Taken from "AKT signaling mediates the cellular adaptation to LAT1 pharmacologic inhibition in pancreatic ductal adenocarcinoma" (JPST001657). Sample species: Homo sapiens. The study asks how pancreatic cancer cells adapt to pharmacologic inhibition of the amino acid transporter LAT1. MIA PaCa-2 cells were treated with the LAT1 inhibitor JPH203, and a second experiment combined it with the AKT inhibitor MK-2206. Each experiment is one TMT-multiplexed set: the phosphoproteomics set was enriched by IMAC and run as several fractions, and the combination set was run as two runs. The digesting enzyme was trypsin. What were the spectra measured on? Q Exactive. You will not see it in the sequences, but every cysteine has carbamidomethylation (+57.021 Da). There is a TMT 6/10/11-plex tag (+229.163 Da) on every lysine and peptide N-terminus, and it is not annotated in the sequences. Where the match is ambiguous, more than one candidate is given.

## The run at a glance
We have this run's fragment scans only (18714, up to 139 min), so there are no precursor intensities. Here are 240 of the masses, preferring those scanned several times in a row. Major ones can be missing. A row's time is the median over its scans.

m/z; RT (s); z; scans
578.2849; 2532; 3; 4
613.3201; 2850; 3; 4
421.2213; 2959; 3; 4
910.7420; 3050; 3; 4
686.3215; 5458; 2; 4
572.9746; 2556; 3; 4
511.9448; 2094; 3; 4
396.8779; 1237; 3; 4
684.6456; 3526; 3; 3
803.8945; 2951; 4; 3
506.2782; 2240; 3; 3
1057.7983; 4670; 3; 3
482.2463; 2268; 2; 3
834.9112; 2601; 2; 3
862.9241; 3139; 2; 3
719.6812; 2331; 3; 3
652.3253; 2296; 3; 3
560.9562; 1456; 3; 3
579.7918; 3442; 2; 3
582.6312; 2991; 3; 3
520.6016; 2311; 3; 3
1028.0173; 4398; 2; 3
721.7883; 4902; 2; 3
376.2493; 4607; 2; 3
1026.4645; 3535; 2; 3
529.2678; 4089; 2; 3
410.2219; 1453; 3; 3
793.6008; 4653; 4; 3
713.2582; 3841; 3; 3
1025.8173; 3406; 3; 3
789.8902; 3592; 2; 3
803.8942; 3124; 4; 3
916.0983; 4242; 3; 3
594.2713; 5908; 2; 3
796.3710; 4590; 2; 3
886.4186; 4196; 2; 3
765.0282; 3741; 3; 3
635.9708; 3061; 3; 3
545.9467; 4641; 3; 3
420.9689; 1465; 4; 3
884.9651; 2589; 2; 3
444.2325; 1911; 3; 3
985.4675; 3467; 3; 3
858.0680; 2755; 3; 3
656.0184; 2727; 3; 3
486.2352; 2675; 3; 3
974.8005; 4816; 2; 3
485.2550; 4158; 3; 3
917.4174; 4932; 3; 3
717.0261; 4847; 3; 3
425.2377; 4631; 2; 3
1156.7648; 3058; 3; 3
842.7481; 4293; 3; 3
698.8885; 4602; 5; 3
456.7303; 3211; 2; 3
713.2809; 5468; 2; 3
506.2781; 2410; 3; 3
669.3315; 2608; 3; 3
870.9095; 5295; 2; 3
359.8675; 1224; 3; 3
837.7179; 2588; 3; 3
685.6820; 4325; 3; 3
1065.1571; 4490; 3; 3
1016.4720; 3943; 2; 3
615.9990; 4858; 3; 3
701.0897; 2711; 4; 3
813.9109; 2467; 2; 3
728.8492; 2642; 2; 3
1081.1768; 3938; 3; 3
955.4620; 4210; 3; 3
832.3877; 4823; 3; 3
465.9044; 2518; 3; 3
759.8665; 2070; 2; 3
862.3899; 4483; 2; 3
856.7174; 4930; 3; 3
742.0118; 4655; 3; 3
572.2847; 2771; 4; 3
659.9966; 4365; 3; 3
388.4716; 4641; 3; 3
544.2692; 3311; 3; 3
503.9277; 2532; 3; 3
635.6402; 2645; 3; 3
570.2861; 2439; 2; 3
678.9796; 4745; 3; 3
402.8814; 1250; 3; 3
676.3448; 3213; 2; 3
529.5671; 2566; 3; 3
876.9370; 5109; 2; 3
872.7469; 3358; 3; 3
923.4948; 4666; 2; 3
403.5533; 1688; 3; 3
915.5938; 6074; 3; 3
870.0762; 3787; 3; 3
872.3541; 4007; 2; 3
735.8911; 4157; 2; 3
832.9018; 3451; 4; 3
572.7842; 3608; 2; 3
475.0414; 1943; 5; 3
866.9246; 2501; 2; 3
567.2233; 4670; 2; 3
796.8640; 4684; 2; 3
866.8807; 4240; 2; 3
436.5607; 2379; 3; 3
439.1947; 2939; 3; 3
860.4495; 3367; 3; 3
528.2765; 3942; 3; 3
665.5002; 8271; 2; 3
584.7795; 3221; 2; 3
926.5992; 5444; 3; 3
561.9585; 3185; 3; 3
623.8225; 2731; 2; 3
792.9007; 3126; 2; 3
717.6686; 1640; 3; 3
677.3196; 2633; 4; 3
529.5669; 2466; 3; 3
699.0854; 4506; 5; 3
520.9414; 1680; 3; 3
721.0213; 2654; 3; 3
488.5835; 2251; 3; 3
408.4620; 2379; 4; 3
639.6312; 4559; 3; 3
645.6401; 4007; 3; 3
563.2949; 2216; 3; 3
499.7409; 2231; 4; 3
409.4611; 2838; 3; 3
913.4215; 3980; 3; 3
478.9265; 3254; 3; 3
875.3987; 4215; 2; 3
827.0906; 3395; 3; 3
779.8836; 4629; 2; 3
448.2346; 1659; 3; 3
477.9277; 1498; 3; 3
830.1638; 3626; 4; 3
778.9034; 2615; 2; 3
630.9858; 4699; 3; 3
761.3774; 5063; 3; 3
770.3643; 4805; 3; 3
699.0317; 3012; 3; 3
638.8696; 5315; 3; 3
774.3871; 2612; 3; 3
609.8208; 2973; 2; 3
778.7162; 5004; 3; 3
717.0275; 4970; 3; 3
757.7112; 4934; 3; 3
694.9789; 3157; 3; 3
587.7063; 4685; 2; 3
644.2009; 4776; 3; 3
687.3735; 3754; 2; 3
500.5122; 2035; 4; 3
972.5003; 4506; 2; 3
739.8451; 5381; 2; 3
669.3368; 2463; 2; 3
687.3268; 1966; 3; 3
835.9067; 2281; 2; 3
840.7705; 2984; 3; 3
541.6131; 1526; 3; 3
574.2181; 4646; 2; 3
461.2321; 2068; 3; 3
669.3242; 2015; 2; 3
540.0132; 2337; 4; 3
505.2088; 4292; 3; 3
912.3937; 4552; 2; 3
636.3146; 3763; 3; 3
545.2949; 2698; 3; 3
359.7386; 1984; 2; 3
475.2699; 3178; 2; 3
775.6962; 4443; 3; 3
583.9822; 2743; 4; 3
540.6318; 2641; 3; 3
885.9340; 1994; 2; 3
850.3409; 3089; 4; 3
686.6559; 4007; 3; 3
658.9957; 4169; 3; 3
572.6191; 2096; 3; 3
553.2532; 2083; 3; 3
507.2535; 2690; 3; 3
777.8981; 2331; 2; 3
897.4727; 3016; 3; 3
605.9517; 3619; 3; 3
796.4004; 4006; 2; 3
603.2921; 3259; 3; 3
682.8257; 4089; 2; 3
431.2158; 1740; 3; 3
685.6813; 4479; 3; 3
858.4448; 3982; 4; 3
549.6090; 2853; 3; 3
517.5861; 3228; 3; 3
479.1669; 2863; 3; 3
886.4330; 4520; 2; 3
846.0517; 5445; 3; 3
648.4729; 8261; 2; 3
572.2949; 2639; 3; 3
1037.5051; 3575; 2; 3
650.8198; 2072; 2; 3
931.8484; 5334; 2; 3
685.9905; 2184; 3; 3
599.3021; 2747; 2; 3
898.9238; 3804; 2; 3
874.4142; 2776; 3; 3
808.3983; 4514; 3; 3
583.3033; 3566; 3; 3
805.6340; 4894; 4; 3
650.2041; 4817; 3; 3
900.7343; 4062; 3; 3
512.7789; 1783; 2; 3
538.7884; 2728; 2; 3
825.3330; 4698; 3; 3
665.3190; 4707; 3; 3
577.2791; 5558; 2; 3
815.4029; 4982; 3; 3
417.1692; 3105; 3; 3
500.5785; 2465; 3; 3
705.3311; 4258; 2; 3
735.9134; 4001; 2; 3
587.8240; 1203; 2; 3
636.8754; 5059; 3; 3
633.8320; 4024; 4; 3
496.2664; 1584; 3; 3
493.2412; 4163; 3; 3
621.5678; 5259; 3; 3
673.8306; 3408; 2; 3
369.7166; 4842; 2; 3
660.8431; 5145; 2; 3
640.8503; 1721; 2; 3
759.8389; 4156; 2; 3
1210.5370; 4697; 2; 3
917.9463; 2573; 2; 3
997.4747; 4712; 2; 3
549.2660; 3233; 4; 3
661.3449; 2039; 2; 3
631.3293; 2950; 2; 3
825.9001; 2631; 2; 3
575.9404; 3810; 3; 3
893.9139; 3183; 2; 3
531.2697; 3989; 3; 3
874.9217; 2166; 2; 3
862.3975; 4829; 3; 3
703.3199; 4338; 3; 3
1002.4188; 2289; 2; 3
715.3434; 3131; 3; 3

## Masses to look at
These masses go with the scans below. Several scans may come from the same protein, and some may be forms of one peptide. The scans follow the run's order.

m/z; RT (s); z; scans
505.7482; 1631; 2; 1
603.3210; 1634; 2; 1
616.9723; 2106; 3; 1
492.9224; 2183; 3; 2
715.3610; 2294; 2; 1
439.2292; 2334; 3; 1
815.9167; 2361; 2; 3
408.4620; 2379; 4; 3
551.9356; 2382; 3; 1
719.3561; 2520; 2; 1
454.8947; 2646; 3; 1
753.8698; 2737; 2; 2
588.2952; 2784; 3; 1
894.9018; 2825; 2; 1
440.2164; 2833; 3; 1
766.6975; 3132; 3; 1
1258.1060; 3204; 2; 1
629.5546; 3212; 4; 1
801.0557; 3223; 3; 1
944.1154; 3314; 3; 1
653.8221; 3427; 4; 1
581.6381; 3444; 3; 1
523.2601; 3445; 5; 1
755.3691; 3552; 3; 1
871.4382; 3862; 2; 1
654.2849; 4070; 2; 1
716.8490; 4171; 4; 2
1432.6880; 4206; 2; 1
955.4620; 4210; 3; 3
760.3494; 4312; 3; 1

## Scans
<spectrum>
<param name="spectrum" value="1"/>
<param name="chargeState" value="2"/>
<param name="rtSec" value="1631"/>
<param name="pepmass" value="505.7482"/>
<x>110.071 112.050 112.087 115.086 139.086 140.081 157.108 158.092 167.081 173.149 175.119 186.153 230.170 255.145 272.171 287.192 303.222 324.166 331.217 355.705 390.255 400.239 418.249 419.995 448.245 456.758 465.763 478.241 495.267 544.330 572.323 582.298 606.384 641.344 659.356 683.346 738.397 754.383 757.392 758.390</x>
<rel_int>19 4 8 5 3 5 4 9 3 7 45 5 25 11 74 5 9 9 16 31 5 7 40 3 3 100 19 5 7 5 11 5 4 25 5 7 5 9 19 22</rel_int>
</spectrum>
Annotated peaks: y1 +R at 175.119, y2 +P at 272.171, b1 +T at 331.217, b2 +S at 418.249, b4 +PG at 572.323, y1-H2O at 157.108, y1-NH3 at 158.092, y2-NH3 at 255.145, y5-H3PO4 at 495.267, y6-H3PO4 at 582.298, b2-H2O at 400.239, b5-H3PO4 at 641.344, b6-H3PO4 at 738.397, a1 at 303.222, a2 at 390.255, a4 at 544.330, precursor-H3PO4^2 at 456.758, Imm-R-NH3 at 112.087, cleaved tag at 230.170
Top hit: TSPGS[Phospho]PR
Posterior probability: 0.99
Protein: Coiled-coil domain-containing protein 86 (CCDC86, Q9H6F5) (or a close relative)

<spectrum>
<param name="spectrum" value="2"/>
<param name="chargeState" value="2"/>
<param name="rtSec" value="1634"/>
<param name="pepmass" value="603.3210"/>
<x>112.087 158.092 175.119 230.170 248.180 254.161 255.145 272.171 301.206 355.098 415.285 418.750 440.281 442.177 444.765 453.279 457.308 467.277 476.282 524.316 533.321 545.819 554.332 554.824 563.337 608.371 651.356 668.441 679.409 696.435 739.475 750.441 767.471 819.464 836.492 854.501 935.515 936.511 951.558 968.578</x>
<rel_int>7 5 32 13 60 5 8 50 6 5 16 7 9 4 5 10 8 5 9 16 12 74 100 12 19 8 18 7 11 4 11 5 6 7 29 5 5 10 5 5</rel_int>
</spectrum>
Annotated peaks: y1 +R at 175.119, y2 +P at 272.171, b1 +A at 301.206, b2 +R at 457.308, b5 +PAA at 696.435, b6 +A at 767.471, y1-NH3 at 158.092, y2-H2O at 254.161, y2-NH3 at 255.145, y7-H3PO4 at 651.356, b2-NH3 at 440.281, b4-NH3 at 608.371, b5-NH3 at 679.409, b6-NH3 at 750.441, b7-H3PO4 at 836.492, b7-H3PO4^2 at 418.750, b8-H3PO4^2 at 467.277, a5 at 668.441, a6 at 739.475, precursor-H3PO4^2 at 554.332, Imm-R-NH3 at 112.087, cleaved tag at 230.170
Top hit: ARPAAAS[Phospho]PR
Posterior probability: 0.99
Protein: LEM domain-containing protein 2 (LEMD2, Q8NC56)

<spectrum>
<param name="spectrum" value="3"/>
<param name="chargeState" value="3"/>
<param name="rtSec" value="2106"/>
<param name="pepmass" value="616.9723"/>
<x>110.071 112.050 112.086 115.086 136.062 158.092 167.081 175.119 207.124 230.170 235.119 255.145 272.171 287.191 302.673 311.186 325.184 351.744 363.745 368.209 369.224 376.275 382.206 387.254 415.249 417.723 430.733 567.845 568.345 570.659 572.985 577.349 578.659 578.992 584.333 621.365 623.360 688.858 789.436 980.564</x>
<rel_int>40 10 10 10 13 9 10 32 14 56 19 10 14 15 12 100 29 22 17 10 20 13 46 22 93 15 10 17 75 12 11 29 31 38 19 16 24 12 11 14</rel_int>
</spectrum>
Annotated peaks: y1 +R at 175.119, y5 at 623.360, b1 +G at 287.191, b2 +Q at 415.249, b4^2 +PH at 325.184, b5^2 +N at 382.206, b6^2 +A at 417.723, y1-NH3 at 158.092, y4-NH3^2 at 255.145, y7-H3PO4 at 789.436, a2 at 387.254, Imm-H at 110.071, Imm-R-NH3 at 112.086, cleaved tag at 230.170
Top hit: GQPHNAAGPS[Phospho]PHTLR
Posterior probability: 0.99
Protein: Rho GTPase-activating protein 17 (ARHGAP17, Q68EM7)

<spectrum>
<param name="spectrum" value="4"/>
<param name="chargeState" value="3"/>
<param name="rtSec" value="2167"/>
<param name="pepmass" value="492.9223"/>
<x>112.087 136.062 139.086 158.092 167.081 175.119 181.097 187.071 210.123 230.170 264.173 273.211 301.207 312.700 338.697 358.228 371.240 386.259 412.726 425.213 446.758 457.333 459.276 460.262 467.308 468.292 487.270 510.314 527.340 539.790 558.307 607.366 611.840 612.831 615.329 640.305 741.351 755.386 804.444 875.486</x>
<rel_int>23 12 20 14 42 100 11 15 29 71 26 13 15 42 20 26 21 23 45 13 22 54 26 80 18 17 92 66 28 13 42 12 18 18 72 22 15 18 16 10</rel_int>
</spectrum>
Annotated peaks: y1 +R at 175.119, y4 +PVR at 527.340, y4^2 at 264.173, y5^2 +P at 312.700, b1 +A at 301.207, b2 +G at 358.228, b3 +E at 487.270, b4 +A at 558.307, b5 +G at 615.329, y1-NH3 at 158.092, y4-NH3 at 510.314, y5-NH3 at 607.366, y9-H3PO4^2 at 446.758, y11-H3PO4^2 at 539.790, b7-H3PO4 at 755.386, a1 at 273.211, a3 at 459.276, precursor-H3PO4^3 at 460.262, int GE at 187.071, Imm-R-NH3 at 112.087, cleaved tag at 230.170
Top hit: AGEAGAS[Phospho]PPVRR
Posterior probability: 0.99
Protein: Beta-2-syntrophin (SNTB2, Q13425)

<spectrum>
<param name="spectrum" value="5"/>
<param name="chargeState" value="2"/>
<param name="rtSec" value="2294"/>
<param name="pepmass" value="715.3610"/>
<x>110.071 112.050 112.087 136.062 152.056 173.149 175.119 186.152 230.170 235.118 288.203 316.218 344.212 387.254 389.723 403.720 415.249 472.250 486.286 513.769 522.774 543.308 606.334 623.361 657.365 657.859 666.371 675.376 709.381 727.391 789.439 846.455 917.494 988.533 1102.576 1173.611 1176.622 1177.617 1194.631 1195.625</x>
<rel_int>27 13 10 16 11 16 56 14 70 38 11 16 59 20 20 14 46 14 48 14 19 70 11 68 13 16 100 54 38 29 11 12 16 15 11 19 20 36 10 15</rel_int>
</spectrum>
Annotated peaks: y1 +R at 175.119, y2 +L at 288.203, y5 +PHT at 623.361, b1 +N at 344.212, b2 +A at 415.249, b3 +A at 486.286, b4 +G at 543.308, y5-NH3 at 606.334, y7-H3PO4 at 789.439, y8-H3PO4 at 846.455, y9-H3PO4 at 917.494, y10-H3PO4 at 988.533, b6-H3PO4 at 709.381, b8-H3PO4^2 at 472.250, b9-H3PO4^2 at 522.774, a1 at 316.218, a2 at 387.254, precursor-H3PO4^2 at 666.371, int PH at 235.118, Imm-H at 110.071, Imm-R-NH3 at 112.087, cleaved tag at 230.170
Top hit: NAAGPS[Phospho]PHTLR
Posterior probability: 0.99
Protein: Rho GTPase-activating protein 17 (ARHGAP17, Q68EM7)

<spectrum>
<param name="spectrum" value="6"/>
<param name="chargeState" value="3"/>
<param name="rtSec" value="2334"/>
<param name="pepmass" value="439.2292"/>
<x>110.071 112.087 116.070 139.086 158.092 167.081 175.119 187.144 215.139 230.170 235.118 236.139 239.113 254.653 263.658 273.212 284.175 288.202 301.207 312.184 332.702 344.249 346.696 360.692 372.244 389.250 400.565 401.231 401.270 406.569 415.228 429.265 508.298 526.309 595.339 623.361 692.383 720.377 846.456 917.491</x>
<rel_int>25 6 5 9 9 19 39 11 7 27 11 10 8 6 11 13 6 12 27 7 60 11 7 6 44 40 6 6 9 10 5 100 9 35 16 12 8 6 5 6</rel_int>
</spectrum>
Against scan 5, this peptide measures about 114.04 Da lighter. Shared peaks include scan 5's y1, y2 and y5. Moved by the same mass: that scan's b2 to 301.207 (b1 here), b3 to 372.244 (b2 here), b4 to 429.265 (b3 here).
Annotated peaks: y1 +R at 175.119, y2 +L at 288.202, y3 +T at 389.250, y4^2 +H at 263.658, y5 +P at 623.361, y5^2 at 312.184, b1 +A at 301.207, b2 +A at 372.244, b3 +G at 429.265, y1-NH3 at 158.092, y4-H2O at 508.298, y4-H2O^2 at 254.653, y6-H3PO4^2 at 346.696, y8-H3PO4 at 846.456, y9-H3PO4 at 917.491, b5-H3PO4 at 595.339, b7-H3PO4^2 at 415.228, a1 at 273.212, a2 at 344.249, a3 at 401.270, precursor-H3PO4^3 at 406.569, int TL-CO at 187.144, int TL at 215.139, int PH at 235.118, int HT at 239.113, Imm-H at 110.071, Imm-R-NH3 at 112.087, cleaved tag at 230.170
Top hit: AAGPS[Phospho]PHTLR
Posterior probability: 0.99
Protein: Rho GTPase-activating protein 17 (ARHGAP17, Q68EM7)

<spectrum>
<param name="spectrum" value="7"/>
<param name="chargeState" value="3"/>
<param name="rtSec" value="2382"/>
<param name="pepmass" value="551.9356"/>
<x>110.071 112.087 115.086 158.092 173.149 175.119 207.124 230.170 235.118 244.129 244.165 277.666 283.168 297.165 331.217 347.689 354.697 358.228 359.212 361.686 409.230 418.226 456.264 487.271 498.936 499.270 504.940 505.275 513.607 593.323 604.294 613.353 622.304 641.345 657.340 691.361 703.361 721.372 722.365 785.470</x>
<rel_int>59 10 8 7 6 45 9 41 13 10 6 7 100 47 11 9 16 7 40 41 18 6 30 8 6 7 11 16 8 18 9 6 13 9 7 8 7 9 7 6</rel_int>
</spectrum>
Annotated peaks: y1 +R at 175.119, y3 +PH at 409.230, b1 +E at 359.212, b2 +P at 456.264, b3 +H at 593.323, b3^2 at 297.165, b4 +E at 722.365, b4^2 at 361.686, b5^2 +L at 418.226, y1-NH3 at 158.092, y6-H3PO4 at 622.304, y7-H3PO4 at 721.372, b7-H2O^2 at 487.271, b11-H3PO4^2 at 691.361, a1 at 331.217, int PH-CO at 207.124, int PH at 235.118, int VGS at 244.129, Imm-H at 110.071, Imm-R-NH3 at 112.087, cleaved tag at 230.170
Top hit: EPHELVGSS[Phospho]PHR
Posterior probability: 0.80
Other candidates: EPHELVGS[Phospho]SPHR - 0.15
Protein: GON-4-like protein (GON4L, Q3T8J9)

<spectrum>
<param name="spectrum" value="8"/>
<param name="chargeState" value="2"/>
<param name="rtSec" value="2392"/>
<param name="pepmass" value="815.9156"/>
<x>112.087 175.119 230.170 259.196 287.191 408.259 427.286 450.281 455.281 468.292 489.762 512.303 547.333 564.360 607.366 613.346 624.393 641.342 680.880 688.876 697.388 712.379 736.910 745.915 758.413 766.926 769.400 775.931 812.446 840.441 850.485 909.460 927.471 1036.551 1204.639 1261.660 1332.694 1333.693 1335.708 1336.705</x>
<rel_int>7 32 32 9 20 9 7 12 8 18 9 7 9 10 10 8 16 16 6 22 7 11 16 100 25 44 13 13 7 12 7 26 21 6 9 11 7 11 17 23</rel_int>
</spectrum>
Against scan 4, this peptide measures about 154.07 Da heavier. The peaks in common include scan 4's y1. Moved by the same mass: that scan's b1 to 455.281 (b3 here), b2 to 512.303 (b4 here), b3 to 641.342 (b5 here), b4 to 712.379 (b6 here), b5 to 769.400 (b7 here).
Annotated peaks: y1 +R at 175.119, y5 at 624.393, b1 +G at 287.191, b3 +PA at 455.281, b4 +G at 512.303, b5 +E at 641.342, b6 +A at 712.379, b7 +G at 769.400, b8 +A at 840.441, y5-NH3 at 607.366, b9-H3PO4 at 909.460, a1 at 259.196, a3 at 427.286, a5 at 613.346, a8 at 812.446, precursor-H3PO4^2 at 766.926, int PPVR at 450.281, Imm-R-NH3 at 112.087, cleaved tag at 230.170
Top hit: GPAGEAGAS[Phospho]PPVRR
Posterior probability: 0.99
Protein: Beta-2-syntrophin (SNTB2, Q13425)

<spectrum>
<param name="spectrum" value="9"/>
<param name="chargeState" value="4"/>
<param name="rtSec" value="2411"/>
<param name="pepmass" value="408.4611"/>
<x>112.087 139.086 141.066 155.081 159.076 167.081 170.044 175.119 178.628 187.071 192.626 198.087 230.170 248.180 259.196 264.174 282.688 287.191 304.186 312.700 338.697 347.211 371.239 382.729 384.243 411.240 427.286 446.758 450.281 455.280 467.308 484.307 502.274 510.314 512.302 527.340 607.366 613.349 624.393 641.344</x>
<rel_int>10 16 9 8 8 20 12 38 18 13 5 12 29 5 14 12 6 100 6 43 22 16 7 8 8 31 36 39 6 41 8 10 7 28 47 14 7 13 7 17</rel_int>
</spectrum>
Same neutral mass as scan 8, at another charge and at about the same time. The peaks in common include that scan's b1, b3, b4, b5, y1 and y5.
Annotated peaks: y1 +R at 175.119, y4 +PVR at 527.340, y4^2 at 264.174, y5 +P at 624.393, y5^2 at 312.700, b1 +G at 287.191, b2 +P at 384.243, b3 +A at 455.280, b4 +G at 512.302, b5 +E at 641.344, y4-NH3 at 510.314, y5-NH3 at 607.366, y5-NH3^2 at 304.186, y6-H3PO4^2 at 347.211, y7-H3PO4^2 at 382.729, y8-H3PO4^2 at 411.240, y9-H3PO4^2 at 446.758, a1 at 259.196, a3 at 427.286, a4 at 484.307, a5 at 613.349, int GE-CO at 159.076, int GE at 187.071, int PPVR at 450.281, Imm-R-NH3 at 112.087, cleaved tag at 230.170
Top hit: GPAGEAGAS[Phospho]PPVRR
Posterior probability: 0.99
Protein: Beta-2-syntrophin (SNTB2, Q13425)

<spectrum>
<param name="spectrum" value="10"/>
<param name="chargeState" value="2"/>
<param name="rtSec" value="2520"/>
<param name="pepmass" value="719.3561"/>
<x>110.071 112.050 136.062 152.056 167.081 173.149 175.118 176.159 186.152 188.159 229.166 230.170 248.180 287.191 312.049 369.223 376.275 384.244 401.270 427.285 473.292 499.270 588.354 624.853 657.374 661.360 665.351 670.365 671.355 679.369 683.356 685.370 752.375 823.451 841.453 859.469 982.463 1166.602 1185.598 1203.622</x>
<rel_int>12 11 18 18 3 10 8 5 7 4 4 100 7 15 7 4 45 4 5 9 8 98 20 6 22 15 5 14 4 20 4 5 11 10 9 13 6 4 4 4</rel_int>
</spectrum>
Annotated peaks: y1 +K at 376.275, y3 +PD at 588.354, b1 +G at 287.191, b2 +P at 384.244, b3 +D at 499.270, b5 +PS at 683.356, y2-H2O at 473.292, y4-H3PO4 at 657.374, y6-H3PO4 at 841.453, b6-H3PO4 at 752.375, precursor-H3PO4^2 at 670.365, cleaved tag at 230.170
Top hit: GPDPSS[Phospho]PDK
Posterior probability: 0.99
Protein: Trinucleotide repeat-containing gene 18 protein (TNRC18, O15417)

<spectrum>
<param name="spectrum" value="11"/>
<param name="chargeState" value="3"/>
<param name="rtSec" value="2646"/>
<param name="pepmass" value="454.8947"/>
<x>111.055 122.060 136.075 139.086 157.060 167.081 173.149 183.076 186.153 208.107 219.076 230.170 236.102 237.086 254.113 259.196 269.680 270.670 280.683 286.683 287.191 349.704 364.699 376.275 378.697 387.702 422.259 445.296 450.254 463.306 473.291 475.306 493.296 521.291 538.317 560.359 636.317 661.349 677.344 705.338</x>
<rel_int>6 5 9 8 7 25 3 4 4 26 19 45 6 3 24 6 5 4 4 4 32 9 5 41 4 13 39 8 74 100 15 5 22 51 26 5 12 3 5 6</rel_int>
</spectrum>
Annotated peaks: y1 +K at 376.275, y2 +S at 463.306, y3 +P at 560.359, y3^2 at 280.683, b1 +G at 287.191, b2 +Y at 450.254, b3 +A at 521.291, b4 +D at 636.317, y2-H2O at 445.296, b5-H3PO4 at 705.338, a1 at 259.196, a2 at 422.259, a3 at 493.296, Imm-Y at 136.075, cleaved tag at 230.170
Top hit: GYADS[Phospho]PSK
Posterior probability: 0.99
Protein: Adenylyl cyclase-associated protein 1 (CAP1, Q01518)

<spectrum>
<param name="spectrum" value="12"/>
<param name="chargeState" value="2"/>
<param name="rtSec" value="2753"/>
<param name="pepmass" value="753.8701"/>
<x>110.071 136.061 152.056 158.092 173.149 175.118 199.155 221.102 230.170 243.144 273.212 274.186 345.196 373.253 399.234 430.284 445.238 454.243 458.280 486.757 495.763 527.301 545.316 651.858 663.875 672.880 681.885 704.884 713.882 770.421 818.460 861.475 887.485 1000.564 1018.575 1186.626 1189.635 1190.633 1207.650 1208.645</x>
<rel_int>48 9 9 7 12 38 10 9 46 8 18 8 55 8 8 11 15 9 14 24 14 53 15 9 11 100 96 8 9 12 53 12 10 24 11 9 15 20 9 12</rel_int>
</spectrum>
Annotated peaks: y1 +R at 175.118, y2 +V at 274.186, y3 +V at 373.253, b1 +D at 345.196, b2 +L at 458.280, y1-NH3 at 158.092, y7-CH4SO at 818.460, b3-H3PO4 at 527.301, b6-H3PO4^2 at 445.238, a2 at 430.284, precursor-H3PO4^2 at 704.884, Imm-H at 110.071, cleaved tag at 230.170
Top hit: DLS[Phospho]PQHM[Oxidation]VVR
Posterior probability: 0.99
Protein: Histidine--tRNA ligase, mitochondrial (HARS2, P49590)

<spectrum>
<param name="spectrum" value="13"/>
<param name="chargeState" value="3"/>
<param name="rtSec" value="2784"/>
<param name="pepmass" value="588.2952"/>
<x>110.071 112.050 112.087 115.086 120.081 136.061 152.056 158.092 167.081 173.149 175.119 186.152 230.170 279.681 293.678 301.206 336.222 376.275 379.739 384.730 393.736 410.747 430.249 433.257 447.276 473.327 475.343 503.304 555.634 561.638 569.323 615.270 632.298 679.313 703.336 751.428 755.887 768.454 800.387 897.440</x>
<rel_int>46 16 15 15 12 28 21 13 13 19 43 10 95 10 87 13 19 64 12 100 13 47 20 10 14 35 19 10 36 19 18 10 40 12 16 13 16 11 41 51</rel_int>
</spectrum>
Annotated peaks: y1 +R at 175.119, y6 at 632.298, y7 +A at 703.336, y8 +P at 800.387, y9 +P at 897.440, b1 +A at 301.206, b2 +E at 430.249, b3^2 +R at 293.678, y1-NH3 at 158.092, y6-NH3 at 615.270, b3-NH3 at 569.323, b5-H3PO4 at 768.454, b5-H3PO4^2 at 384.730, b6-H3PO4^2 at 433.257, precursor-H3PO4^3 at 555.634, Imm-R-NH3 at 112.087, cleaved tag at 230.170
Top hit: AERLS[Phospho]PPAPSGSER
Posterior probability: 0.99
Protein: Carbohydrate-responsive element-binding protein (MLXIPL, Q9NP71)

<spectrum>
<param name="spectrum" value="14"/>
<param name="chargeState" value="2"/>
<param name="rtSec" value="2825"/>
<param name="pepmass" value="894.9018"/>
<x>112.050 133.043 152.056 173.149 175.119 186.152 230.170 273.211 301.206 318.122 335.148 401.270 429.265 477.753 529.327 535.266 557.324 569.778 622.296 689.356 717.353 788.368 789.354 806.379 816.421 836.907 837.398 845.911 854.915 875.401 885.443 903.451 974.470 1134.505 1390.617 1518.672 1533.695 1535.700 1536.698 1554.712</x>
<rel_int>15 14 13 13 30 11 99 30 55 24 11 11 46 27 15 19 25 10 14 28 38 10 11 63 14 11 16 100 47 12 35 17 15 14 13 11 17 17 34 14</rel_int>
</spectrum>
Annotated peaks: y1 +R at 175.119, y2 +C at 335.148, y4 +SL at 535.266, y5 +S at 622.296, y7 +PS at 806.379, b1 +A at 301.206, b2 +Q at 429.265, b3 +Q at 557.324, b4 +C at 717.353, b5 +V at 816.421, y2-NH3 at 318.122, y7-H2O at 788.368, y7-NH3 at 789.354, y8-H3PO4 at 875.401, y9-H3PO4 at 974.470, y10-H3PO4 at 1134.505, y12-H3PO4 at 1390.617, b6-H3PO4 at 885.443, a1 at 273.211, a2 at 401.270, a3 at 529.327, a4 at 689.356, precursor-H3PO4^2 at 845.911, Imm-C(cam) at 133.043, cleaved tag at 230.170
Top hit: AQQCVS[Phospho]PSSSLCR
Posterior probability: 0.95
Protein: Zinc finger protein 507 (ZNF507, Q8TCN5)

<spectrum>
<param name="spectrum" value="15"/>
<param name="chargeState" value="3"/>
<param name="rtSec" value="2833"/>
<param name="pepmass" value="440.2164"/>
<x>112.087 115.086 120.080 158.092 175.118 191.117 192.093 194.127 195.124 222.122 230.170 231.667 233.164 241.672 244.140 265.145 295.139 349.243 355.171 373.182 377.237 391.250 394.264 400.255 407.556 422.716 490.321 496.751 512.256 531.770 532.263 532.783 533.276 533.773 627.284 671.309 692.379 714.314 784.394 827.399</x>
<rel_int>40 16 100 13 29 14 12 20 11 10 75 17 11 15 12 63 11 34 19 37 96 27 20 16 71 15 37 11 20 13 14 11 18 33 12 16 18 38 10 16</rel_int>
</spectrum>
Annotated peaks: y1 +R at 175.118, b1 +F at 377.237, b2 +I at 490.321, b4 +SD at 692.379, y1-NH3 at 158.092, y2-H3PO4 at 244.140, y3-H3PO4 at 373.182, y4-H3PO4^2 at 265.145, y7-H3PO4^2 at 422.716, a1 at 349.243, precursor-H3PO4^3 at 407.556, Imm-R-NH3 at 112.087, Imm-F at 120.080, cleaved tag at 230.170
Top hit: FISDRES[Phospho]R
Posterior probability: 0.99
Protein: Sodium-coupled neutral amino acid symporter 1 (SLC38A1, Q9H2H9)

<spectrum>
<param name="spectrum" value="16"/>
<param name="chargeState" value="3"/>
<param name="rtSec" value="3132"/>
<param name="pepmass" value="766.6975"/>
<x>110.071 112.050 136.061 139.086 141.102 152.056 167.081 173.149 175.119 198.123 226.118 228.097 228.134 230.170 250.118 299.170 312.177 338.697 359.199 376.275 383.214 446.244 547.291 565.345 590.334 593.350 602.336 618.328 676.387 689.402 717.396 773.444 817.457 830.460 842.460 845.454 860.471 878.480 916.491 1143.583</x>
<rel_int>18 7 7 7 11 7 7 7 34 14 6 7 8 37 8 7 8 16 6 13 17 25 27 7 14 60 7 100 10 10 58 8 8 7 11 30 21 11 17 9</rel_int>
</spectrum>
Annotated peaks: y1 +R at 175.119, y2 +H at 312.177, y3 +A at 383.214, y5 +PI at 593.350, b2 +TD at 446.244, b3 +T at 547.291, b4 +A at 618.328, b5 +V at 717.396, b6 +Q at 845.454, b7 +A at 916.491, y6-H3PO4 at 676.387, y6-H3PO4^2 at 338.697, y8-H3PO4 at 860.471, b10-H3PO4 at 1143.583, a4 at 590.334, a5 at 689.402, a6 at 817.457, int VQ at 228.134, int AVQ at 299.170, Imm-H at 110.071, cleaved tag at 230.170
Top hit: TDTAVQATGS[Phospho]VPST[Phospho]PIAHR
Posterior probability: 0.65
Other candidates: TDTAVQAT[Phospho]GSVPST[Phospho]PIAHR - 0.30
Protein: Nuclear distribution protein nudE homolog 1 (NDE1, Q9NXR1)

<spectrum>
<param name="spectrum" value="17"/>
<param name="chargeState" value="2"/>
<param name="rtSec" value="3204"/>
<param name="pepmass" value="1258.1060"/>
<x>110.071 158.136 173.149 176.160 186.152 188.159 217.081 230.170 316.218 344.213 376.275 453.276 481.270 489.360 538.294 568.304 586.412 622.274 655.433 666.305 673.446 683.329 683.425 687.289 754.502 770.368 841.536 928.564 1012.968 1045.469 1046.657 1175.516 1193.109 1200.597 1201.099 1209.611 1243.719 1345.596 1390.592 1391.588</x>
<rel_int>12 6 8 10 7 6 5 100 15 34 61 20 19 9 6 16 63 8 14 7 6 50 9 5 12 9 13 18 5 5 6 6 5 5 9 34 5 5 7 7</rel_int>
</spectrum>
Annotated peaks: y1 +K at 376.275, y2 +L at 489.360, y3 +P at 586.412, b1 +N at 344.213, b2 +H at 481.270, b3 +S at 568.304, b4 +D at 683.329, b5 +S at 770.368, b8 +STS at 1045.469, b11 +ESE at 1390.592, y4-H3PO4 at 655.433, y5-H3PO4 at 754.502, y6-H3PO4 at 841.536, y7-H3PO4 at 928.564, y10-H3PO4 at 1243.719, b4-NH3 at 666.305, b10-H2O^2 at 622.274, b11-NH3^2 at 687.289, a1 at 316.218, a2 at 453.276, int SE at 217.081, Imm-H at 110.071, cleaved tag at 230.170, b11+i at 1391.588
Top hit: NHSDSSTSESEVSSVS[Phospho]PLK
Posterior probability: 0.90
Other candidates: NHSDSSTSESEVSS[Phospho]VSPLK - 0.05
Protein: Serine/threonine-protein phosphatase 4 regulatory subunit 2 (PPP4R2, Q9NY27)

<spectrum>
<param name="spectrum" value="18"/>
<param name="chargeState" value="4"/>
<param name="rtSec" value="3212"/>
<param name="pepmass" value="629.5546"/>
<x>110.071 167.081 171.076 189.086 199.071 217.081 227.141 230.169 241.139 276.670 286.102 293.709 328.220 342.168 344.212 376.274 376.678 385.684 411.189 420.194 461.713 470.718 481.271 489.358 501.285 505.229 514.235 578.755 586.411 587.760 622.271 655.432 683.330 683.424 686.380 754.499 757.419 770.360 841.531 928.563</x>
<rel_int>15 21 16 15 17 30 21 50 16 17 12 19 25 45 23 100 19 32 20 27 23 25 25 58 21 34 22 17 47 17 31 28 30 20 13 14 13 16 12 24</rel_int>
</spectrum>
The same neutral mass as scan 17, at another charge and at about the same time. Shared peaks include scan 17's b1, b2, b4, b5, y1, y2 and y3.
Annotated peaks: y1 +K at 376.274, y2 +L at 489.358, y3 +P at 586.411, y3^2 at 293.709, b1 +N at 344.212, b2 +H at 481.271, b2^2 at 241.139, b4 +SD at 683.330, b4^2 at 342.168, b5 +S at 770.360, b5^2 at 385.684, b9^2 at 587.760, y4-H3PO4 at 655.432, y4-H3PO4^2 at 328.220, y5-H3PO4 at 754.499, y6-H3PO4 at 841.531, y7-H3PO4 at 928.563, b5-H2O^2 at 376.678, b6-H2O^2 at 420.194, b7-H2O^2 at 470.718, b8-H2O^2 at 514.235, b9-H2O^2 at 578.755, b10-H2O^2 at 622.271, int ST-H2O at 171.076, int ST at 189.086, int SE-H2O at 199.071, int SE at 217.081, Imm-H at 110.071, cleaved tag at 230.169
Top hit: NHSDSSTSESEVSSVS[Phospho]PLK
Posterior probability: 0.95
Protein: Serine/threonine-protein phosphatase 4 regulatory subunit 2 (PPP4R2, Q9NY27)

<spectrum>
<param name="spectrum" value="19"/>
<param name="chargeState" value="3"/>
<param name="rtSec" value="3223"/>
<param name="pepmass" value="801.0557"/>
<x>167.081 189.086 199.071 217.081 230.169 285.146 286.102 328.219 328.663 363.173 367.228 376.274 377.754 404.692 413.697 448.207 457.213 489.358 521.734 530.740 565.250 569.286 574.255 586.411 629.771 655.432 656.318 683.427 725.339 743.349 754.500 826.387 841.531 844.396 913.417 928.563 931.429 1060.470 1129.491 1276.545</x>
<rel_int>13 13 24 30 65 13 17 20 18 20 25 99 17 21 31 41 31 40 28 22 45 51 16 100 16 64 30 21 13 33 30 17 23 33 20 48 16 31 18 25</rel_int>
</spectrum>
Relative to scan 18, this peptide measures about 114.04 Da lighter. The peaks in common include that scan's y1, y2 and y3. Shifted by that mass, divided by the ion's charge: that scan's b2 to 367.228 (b1 here), b4 to 569.286 (b3 here), b4^2 to 285.146 (b3^2 here), b5 to 656.318 (b4 here), b5^2 to 328.663 (b4^2 here).
Annotated peaks: y1 +K at 376.274, y2 +L at 489.358, y3 +P at 586.411, b1 +H at 367.228, b3 +SD at 569.286, b3^2 at 285.146, b4 +S at 656.318, b4^2 at 328.663, b5 +S at 743.349, b6 +T at 844.396, b7 +S at 931.429, b8 +E at 1060.470, b8^2 at 530.740, b9^2 +S at 574.255, b10 +E at 1276.545, y4-H3PO4 at 655.432, y4-H3PO4^2 at 328.219, y5-H3PO4 at 754.500, y5-H3PO4^2 at 377.754, y6-H3PO4 at 841.531, y7-H3PO4 at 928.563, b5-H2O at 725.339, b5-H2O^2 at 363.173, b6-H2O at 826.387, b6-H2O^2 at 413.697, b7-H2O at 913.417, b7-H2O^2 at 457.213, b8-H2O^2 at 521.734, b9-H2O at 1129.491, b9-H2O^2 at 565.250, b10-H2O^2 at 629.771, int ST at 189.086, int SE-H2O at 199.071, int SE at 217.081, cleaved tag at 230.169
Top hit: HSDSSTSESEVSSVS[Phospho]PLK
Posterior probability: 0.99
Protein: Serine/threonine-protein phosphatase 4 regulatory subunit 2 (PPP4R2, Q9NY27)

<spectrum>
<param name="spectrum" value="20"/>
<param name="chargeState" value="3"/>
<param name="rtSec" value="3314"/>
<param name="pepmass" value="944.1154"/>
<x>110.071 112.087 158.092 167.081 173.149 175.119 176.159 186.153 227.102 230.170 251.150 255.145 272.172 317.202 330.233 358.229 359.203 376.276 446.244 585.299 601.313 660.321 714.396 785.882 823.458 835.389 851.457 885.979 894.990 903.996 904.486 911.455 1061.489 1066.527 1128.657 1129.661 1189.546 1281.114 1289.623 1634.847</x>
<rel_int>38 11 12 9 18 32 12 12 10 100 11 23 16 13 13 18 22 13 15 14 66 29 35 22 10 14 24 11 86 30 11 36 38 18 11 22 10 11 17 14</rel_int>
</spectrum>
Annotated peaks: y1 +R at 175.119, y2 +P at 272.172, y3 +S at 359.203, y5 +PE at 585.299, y7 +YS at 835.389, y9 +PE at 1061.489, y10 +Q at 1189.546, y13^2 +PQR at 785.882, b1 +Q at 358.229, b3 +QD at 601.313, b4 +L at 714.396, b5 +H at 851.457, y1-NH3 at 158.092, y2-NH3 at 255.145, y18-H3PO4^2 at 1066.527, a1 at 330.233, a5 at 823.458, precursor-H3PO4^3 at 911.455, int PE at 227.102, int LH at 251.150, Imm-H at 110.071, Imm-R-NH3 at 112.087, cleaved tag at 230.170
Top hit: QQDLHLES[Phospho]PQRQPEYSPESPR
Posterior probability: 0.99
Protein: Coiled-coil domain-containing protein 86 (CCDC86, Q9H6F5)

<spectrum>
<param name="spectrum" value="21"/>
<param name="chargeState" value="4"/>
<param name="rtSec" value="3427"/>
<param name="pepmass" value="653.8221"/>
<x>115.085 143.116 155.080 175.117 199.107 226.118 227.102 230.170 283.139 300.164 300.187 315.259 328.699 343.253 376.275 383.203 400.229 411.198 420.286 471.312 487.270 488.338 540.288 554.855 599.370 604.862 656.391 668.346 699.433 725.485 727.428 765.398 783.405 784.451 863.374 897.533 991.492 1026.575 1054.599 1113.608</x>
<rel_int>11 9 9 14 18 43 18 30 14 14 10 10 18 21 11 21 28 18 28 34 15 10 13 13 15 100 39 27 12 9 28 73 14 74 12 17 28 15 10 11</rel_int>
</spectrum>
Annotated peaks: y1 +R at 175.117, y3 +PQ at 400.229, y8 at 863.374, b1 +L at 343.253, b2 +Q at 471.312, b3 +Q at 599.370, b4 +G at 656.391, b5 +A at 727.428, b6 +G at 784.451, b7 +L at 897.533, b8 +E at 1026.575, b9 +S at 1113.608, y3-NH3 at 383.203, y5-H3PO4 at 540.288, y7-H3PO4 at 668.346, y8-H3PO4 at 765.398, y10-H3PO4 at 991.492, a1 at 315.259, a5 at 699.433, int PG at 155.080, int PE-CO at 199.107, int PQ at 226.118, int PE at 227.102, int PQG at 283.139, int PQGQ at 411.198, cleaved tag at 230.170
Top hit: LQQGAGLESPQGQPEPGAAS[Phospho]PQR
Posterior probability: 0.99
Protein: Coiled-coil domain-containing protein 86 (CCDC86, Q9H6F5)

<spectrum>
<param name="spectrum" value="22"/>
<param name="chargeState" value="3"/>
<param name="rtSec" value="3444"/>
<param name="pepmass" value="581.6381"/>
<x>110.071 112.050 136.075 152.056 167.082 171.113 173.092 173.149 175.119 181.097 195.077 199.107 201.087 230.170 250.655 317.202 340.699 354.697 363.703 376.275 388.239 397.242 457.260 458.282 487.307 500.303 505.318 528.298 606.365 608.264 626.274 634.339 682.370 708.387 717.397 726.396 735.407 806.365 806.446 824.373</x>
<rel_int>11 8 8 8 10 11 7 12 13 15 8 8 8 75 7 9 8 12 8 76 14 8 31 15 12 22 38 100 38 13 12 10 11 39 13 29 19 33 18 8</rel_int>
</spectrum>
Annotated peaks: y1 +K at 376.275, y2 +E at 505.318, y3 +T at 606.365, y4 +E at 735.407, y5 +A at 806.446, b1 +S at 317.202, b2 +A at 388.239, b4 +S[Phospho]A at 626.274, b6 +PT at 824.373, y2-H2O at 487.307, y4-H2O at 717.397, b3-H3PO4 at 457.260, b4-H3PO4 at 528.298, b4-H2O at 608.264, b6-H3PO4 at 726.396, b6-H2O at 806.365, int PT-CO at 171.113, int AE-CO at 173.092, int PT-H2O at 181.097, int PT at 199.107, int AE at 201.087, cleaved tag at 230.170
Top hit: SAS[Phospho]APTLAETEK
Posterior probability: 0.99
Protein: Isoform 2 of Liprin-beta-1 (PPFIBP1, Q86W92-2)

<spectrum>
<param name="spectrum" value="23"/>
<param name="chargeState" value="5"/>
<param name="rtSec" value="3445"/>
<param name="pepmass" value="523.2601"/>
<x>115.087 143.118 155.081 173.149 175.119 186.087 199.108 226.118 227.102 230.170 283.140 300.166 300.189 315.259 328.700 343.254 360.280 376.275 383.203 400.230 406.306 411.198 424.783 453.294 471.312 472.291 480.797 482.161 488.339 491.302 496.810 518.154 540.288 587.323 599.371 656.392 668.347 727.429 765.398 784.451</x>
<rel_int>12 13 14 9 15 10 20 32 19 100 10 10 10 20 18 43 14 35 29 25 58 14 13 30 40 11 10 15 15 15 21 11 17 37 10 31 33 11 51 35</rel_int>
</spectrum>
The same neutral mass as scan 21, in a different charge state and at about the same time. The peaks in common include scan 21's b1, b2, b3, b4, b5, b6, y1 and y3.
Annotated peaks: y1 +R at 175.119, y3 +PQ at 400.230, b1 +L at 343.254, b2 +Q at 471.312, b3 +Q at 599.371, b4 +G at 656.392, b5 +A at 727.429, b6 +G at 784.451, y3-NH3 at 383.203, y5-H3PO4 at 540.288, y7-H3PO4 at 668.347, y8-H3PO4 at 765.398, a1 at 315.259, int PG at 155.081, int QG at 186.087, int PE-CO at 199.108, int PQ at 226.118, int PE at 227.102, int PQG at 283.140, int PQGQ at 411.198, cleaved tag at 230.170
Top hit: LQQGAGLESPQGQPEPGAAS[Phospho]PQR
Posterior probability: 0.99
Protein: Coiled-coil domain-containing protein 86 (CCDC86, Q9H6F5)

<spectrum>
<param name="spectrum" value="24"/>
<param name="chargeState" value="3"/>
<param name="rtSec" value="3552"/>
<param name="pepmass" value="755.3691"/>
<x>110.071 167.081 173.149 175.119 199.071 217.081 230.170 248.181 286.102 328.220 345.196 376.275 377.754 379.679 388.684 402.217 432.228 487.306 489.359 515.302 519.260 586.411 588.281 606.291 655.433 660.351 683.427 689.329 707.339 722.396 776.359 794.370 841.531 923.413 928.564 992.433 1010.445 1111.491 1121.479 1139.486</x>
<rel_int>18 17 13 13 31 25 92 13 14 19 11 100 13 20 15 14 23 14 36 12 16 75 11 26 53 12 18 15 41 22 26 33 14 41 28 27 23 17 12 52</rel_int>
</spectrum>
Compared with scan 19, this peptide measures about 137.06 Da lighter. Shared peaks include scan 19's y1, y2 and y3. Shifted by that mass: scan 19's b3 to 432.228 (b2 here), b4 to 519.260 (b3 here), b5 to 606.291 (b4 here), b6 to 707.339 (b5 here), b7 to 794.370 (b6 here).
Annotated peaks: y1 +K at 376.275, y2 +L at 489.359, y3 +P at 586.411, b2 +SD at 432.228, b3 +S at 519.260, b4 +S at 606.291, b5 +T at 707.339, b6 +S at 794.370, b7 +E at 923.413, b8 +S at 1010.445, b9 +E at 1139.486, y4-H3PO4 at 655.433, y4-H3PO4^2 at 328.220, y5-H3PO4^2 at 377.754, y6-H3PO4 at 841.531, y7-H3PO4 at 928.564, b4-H2O at 588.281, b5-H2O at 689.329, b6-H2O at 776.359, b8-H2O at 992.433, b9-H2O at 1121.479, a9 at 1111.491, int SE-H2O at 199.071, int SE at 217.081, cleaved tag at 230.170
Top hit: SDSSTSESEVSSVS[Phospho]PLK
Posterior probability: 0.99
Protein: Serine/threonine-protein phosphatase 4 regulatory subunit 2 (PPP4R2, Q9NY27)

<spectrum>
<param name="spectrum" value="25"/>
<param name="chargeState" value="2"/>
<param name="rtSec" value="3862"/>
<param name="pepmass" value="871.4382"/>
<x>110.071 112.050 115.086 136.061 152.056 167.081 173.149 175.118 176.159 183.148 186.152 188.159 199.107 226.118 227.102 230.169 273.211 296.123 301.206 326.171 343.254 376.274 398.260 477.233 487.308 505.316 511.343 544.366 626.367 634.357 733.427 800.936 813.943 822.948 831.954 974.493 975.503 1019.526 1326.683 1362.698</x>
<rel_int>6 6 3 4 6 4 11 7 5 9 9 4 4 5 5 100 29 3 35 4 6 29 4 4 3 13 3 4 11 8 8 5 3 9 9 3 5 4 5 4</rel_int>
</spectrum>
Annotated peaks: y1 +K at 376.274, y2 +E at 505.316, y3 +E at 634.357, y4 +V at 733.427, b1 +A at 301.206, b2 +P at 398.260, b3 +I at 511.343, b4 +D at 626.367, y2-H2O at 487.308, a1 at 273.211, int PID at 326.171, cleaved tag at 230.169
Top hit: APIDT[Phospho]SDVEEK
Posterior probability: 0.55
Other candidates: APIDTS[Phospho]DVEEK - 0.45
Protein: Exosome complex component RRP45 (EXOSC9, Q06265)

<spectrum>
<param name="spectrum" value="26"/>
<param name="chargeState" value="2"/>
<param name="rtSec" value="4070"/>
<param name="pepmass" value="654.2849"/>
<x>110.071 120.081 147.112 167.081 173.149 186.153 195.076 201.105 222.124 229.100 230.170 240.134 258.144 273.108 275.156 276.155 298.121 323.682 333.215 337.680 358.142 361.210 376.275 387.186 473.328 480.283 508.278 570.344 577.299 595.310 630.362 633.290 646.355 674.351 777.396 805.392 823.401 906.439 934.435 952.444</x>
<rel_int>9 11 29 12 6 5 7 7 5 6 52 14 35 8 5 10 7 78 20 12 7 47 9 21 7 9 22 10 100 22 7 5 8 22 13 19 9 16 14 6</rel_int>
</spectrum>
Annotated peaks: y5 at 633.290, b1 +M at 361.210, b2 +F at 508.278, b3-H3PO4 at 577.299, b6-H3PO4 at 934.435, a1 at 333.215, a2 at 480.283, Imm-F at 120.081, cleaved tag at 230.170
Top hit: MFS[Phospho]QNDTR
Posterior probability: 0.15
Other candidates: MFSQNDT[Phospho]R - 0.10
Protein: Leucine-rich alpha-2-glycoprotein (LRG1, P02750), if the peptide is right

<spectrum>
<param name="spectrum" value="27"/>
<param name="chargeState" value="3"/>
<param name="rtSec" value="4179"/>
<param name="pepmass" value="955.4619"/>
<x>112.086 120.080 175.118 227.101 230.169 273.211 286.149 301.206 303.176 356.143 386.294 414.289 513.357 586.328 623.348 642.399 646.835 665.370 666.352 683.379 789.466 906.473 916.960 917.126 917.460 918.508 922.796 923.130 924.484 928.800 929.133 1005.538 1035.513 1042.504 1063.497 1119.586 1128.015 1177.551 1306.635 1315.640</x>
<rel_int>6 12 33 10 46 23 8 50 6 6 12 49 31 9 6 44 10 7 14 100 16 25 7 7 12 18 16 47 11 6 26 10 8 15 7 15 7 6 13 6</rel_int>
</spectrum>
Annotated peaks: y1 +R at 175.118, y2 +Q at 303.176, y5 +PSV at 586.328, y6 +P at 683.379, b1 +A at 301.206, b2 +L at 414.289, b3 +V at 513.357, b4 +E at 642.399, b5 +F at 789.466, b6 +E at 918.508, b7 +S at 1005.538, b8 +N at 1119.586, y2-NH3 at 286.149, y6-H2O at 665.370, y6-NH3 at 666.352, y9-H3PO4 at 906.473, y10-H3PO4 at 1035.513, y12-H3PO4^2 at 646.835, b17-H3PO4^2 at 1042.504, a1 at 273.211, a2 at 386.294, precursor-H3PO4^3 at 922.796, int PE at 227.101, int PEE at 356.143, Imm-R-NH3 at 112.086, Imm-F at 120.080, cleaved tag at 230.169, precursor-H3PO4^3+i at 923.130
Top hit: ALVEFESNPEETREPGS[Phospho]PPSVQR
Posterior probability: 0.95
Protein: Coiled-coil domain-containing protein 86 (CCDC86, Q9H6F5)

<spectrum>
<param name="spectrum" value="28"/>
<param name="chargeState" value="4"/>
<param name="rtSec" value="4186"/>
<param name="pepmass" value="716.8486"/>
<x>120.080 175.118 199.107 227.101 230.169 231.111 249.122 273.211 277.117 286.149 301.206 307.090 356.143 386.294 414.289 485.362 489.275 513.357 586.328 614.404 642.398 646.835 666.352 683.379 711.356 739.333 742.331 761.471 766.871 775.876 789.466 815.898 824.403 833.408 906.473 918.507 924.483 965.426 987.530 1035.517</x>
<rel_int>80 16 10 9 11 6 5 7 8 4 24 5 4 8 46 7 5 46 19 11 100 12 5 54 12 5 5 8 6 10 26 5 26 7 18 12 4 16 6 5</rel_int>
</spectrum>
The same neutral mass as scan 27, at another charge and at about the same time. Recurring here: that scan's b2, b3, b4, b5, b6, y1, y5 and y6.
Annotated peaks: y1 +R at 175.118, y4 +SVQ at 489.275, y5 +P at 586.328, y6 +P at 683.379, b1 +A at 301.206, b2 +L at 414.289, b3 +V at 513.357, b4 +E at 642.398, b5 +F at 789.466, b6 +E at 918.507, y2-NH3 at 286.149, y6-NH3 at 666.352, y9-H3PO4 at 906.473, y10-H3PO4 at 1035.517, y12-H3PO4^2 at 646.835, y13-H3PO4^2 at 711.356, y14-H3PO4^2 at 775.876, y15-H3PO4^2 at 824.403, b7-H2O at 987.530, a1 at 273.211, a2 at 386.294, a3 at 485.362, a4 at 614.404, a5 at 761.471, int PE-CO at 199.107, int PE at 227.101, int EF-CO at 249.122, int EF at 277.117, int PEE at 356.143, int PEETRE at 742.331, Imm-F at 120.080, cleaved tag at 230.169
Top hit: ALVEFESNPEETREPGS[Phospho]PPSVQR
Posterior probability: 0.90
Other candidates: ALVEFESNPEET[Phospho]REPGSPPSVQR - 0.10
Protein: Coiled-coil domain-containing protein 86 (CCDC86, Q9H6F5)

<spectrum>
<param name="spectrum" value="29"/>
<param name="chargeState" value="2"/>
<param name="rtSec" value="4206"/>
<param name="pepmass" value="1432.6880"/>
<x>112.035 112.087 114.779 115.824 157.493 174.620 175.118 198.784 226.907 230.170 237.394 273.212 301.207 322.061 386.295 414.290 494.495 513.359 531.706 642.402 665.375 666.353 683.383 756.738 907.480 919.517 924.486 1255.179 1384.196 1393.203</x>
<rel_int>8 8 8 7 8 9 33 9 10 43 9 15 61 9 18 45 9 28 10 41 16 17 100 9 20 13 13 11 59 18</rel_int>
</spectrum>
Annotated peaks: y1 +R at 175.118, y6 at 683.383, y9 +PGS at 924.486, b1 +A at 301.207, b2 +L at 414.290, b3 +V at 513.359, b4 +E at 642.402, y6-H2O at 665.375, y6-NH3 at 666.353, a1 at 273.212, a2 at 386.295, Imm-R-NH3 at 112.087, cleaved tag at 230.170
Top hit: ALVEFES[Phospho]NPEETREPGSPPSVQR
Posterior probability: 0.35
Other candidates: ALVEFESNPEET[Phospho]REPGSPPSVQR - 0.25; ALVEFESNPEETREPGS[Phospho]PPSVQR - 0.25
Protein: Coiled-coil domain-containing protein 86 (CCDC86, Q9H6F5)

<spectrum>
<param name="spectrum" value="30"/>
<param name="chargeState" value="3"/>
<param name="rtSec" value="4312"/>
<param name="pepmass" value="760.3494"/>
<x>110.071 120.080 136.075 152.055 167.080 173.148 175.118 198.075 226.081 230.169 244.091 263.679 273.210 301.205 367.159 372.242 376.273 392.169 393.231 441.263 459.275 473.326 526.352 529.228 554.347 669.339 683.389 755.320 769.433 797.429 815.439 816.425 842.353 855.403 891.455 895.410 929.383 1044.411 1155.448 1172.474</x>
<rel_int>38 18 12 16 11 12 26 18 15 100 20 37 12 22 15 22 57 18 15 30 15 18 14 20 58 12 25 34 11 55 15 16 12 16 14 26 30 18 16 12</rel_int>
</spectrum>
Annotated peaks: y1 +R at 175.118, y3 +CG at 392.169, y4 +H at 529.228, y6 +PE at 755.320, y7 +S at 842.353, y8 +S at 929.383, y9 +D at 1044.411, y10 +Q at 1172.474, b1 +A at 301.205, b2 +A at 372.242, b6 at 895.410, y10-NH3 at 1155.448, b3-H3PO4 at 441.263, b4-H3PO4 at 554.347, b5-H3PO4 at 683.389, b6-H3PO4 at 797.429, a1 at 273.210, int EN-H2O at 226.081, int EN at 244.091, Imm-H at 110.071, cleaved tag at 230.169
Top hit: AAS[Phospho]IENVLQDSSPEHCGR
Posterior probability: 0.99
Protein: E3 ubiquitin-protein ligase MGRN1 (MGRN1, O60291)

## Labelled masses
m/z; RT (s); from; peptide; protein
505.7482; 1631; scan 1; TSPGS[Phospho]PR; CCDC86 (or a close relative)
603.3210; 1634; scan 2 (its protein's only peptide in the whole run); ARPAAAS[Phospho]PR; LEMD2 (rests on one peptide)
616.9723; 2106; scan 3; GQPHNAAGPS[Phospho]PHTLR; ARHGAP17
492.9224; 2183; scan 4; AGEAGAS[Phospho]PPVRR; SNTB2
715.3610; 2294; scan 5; NAAGPS[Phospho]PHTLR; ARHGAP17
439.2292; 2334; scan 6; AAGPS[Phospho]PHTLR; ARHGAP17
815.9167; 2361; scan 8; GPAGEAGAS[Phospho]PPVRR; SNTB2
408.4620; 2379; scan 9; GPAGEAGAS[Phospho]PPVRR; SNTB2
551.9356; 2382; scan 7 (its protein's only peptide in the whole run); EPHELVGSS[Phospho]PHR (site uncertain); GON4L (rests on one peptide)
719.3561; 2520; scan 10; GPDPSS[Phospho]PDK; TNRC18
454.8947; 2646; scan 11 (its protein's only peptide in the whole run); GYADS[Phospho]PSK; CAP1 (rests on one peptide)
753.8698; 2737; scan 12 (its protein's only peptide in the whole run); DLS[Phospho]PQHM[Oxidation]VVR; HARS2 (rests on one peptide)
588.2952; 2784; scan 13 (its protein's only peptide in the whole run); AERLS[Phospho]PPAPSGSER; MLXIPL (rests on one peptide)
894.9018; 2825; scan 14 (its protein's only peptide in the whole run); AQQCVS[Phospho]PSSSLCR; ZNF507 (rests on one peptide)
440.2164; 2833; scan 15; FISDRES[Phospho]R; SLC38A1
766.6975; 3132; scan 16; TDTAVQATGS[Phospho]VPST[Phospho]PIAHR (site uncertain); NDE1
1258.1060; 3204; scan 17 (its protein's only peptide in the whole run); NHSDSSTSESEVSSVS[Phospho]PLK (site uncertain); PPP4R2 (rests on one peptide)
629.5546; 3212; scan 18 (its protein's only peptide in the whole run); NHSDSSTSESEVSSVS[Phospho]PLK; PPP4R2 (rests on one peptide)
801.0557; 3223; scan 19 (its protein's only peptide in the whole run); HSDSSTSESEVSSVS[Phospho]PLK; PPP4R2 (rests on one peptide)
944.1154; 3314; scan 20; QQDLHLES[Phospho]PQRQPEYSPESPR; CCDC86
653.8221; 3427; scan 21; LQQGAGLESPQGQPEPGAAS[Phospho]PQR; CCDC86
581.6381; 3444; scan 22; SAS[Phospho]APTLAETEK; PPFIBP1
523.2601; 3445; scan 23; LQQGAGLESPQGQPEPGAAS[Phospho]PQR; CCDC86
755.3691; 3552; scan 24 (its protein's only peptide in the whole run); SDSSTSESEVSSVS[Phospho]PLK; PPP4R2 (rests on one peptide)
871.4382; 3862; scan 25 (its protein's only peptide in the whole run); APIDT[Phospho]SDVEEK (site uncertain); EXOSC9 (rests on one peptide)
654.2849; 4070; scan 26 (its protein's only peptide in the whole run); MFS[Phospho]QNDTR (only a guess); LRG1, if the peptide is right (rests on one peptide)
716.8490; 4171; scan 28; ALVEFESNPEETREPGS[Phospho]PPSVQR (site uncertain); CCDC86
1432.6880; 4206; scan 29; ALVEFES[Phospho]NPEETREPGSPPSVQR (site uncertain); CCDC86
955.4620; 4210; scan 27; ALVEFESNPEETREPGS[Phospho]PPSVQR; CCDC86
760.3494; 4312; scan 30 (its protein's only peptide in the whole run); AAS[Phospho]IENVLQDSSPEHCGR; MGRN1 (rests on one peptide)

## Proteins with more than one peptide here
- Scans 1, 20, 21, 23, 27, 28 and 29: 4 peptides of Coiled-coil domain-containing protein 86 (CCDC86, Q9H6F5). These scans cover residues 31-53 and 65-115 of its 360 residues. 1 of the peptides could also come from a close relative.
- Scans 3, 5 and 6: 3 peptides of Rho GTPase-activating protein 17 (ARHGAP17, Q68EM7). These scans cover residues 616-630 of its 881 residues.
- Scans 4, 8 and 9: 2 peptides of Beta-2-syntrophin (SNTB2, Q13425). These scans cover residues 102-115 of its 540 residues.
- Scans 17, 18, 19 and 24: 3 peptides of Serine/threonine-protein phosphatase 4 regulatory subunit 2 (PPP4R2, Q9NY27). These scans cover residues 211-229 of its 417 residues.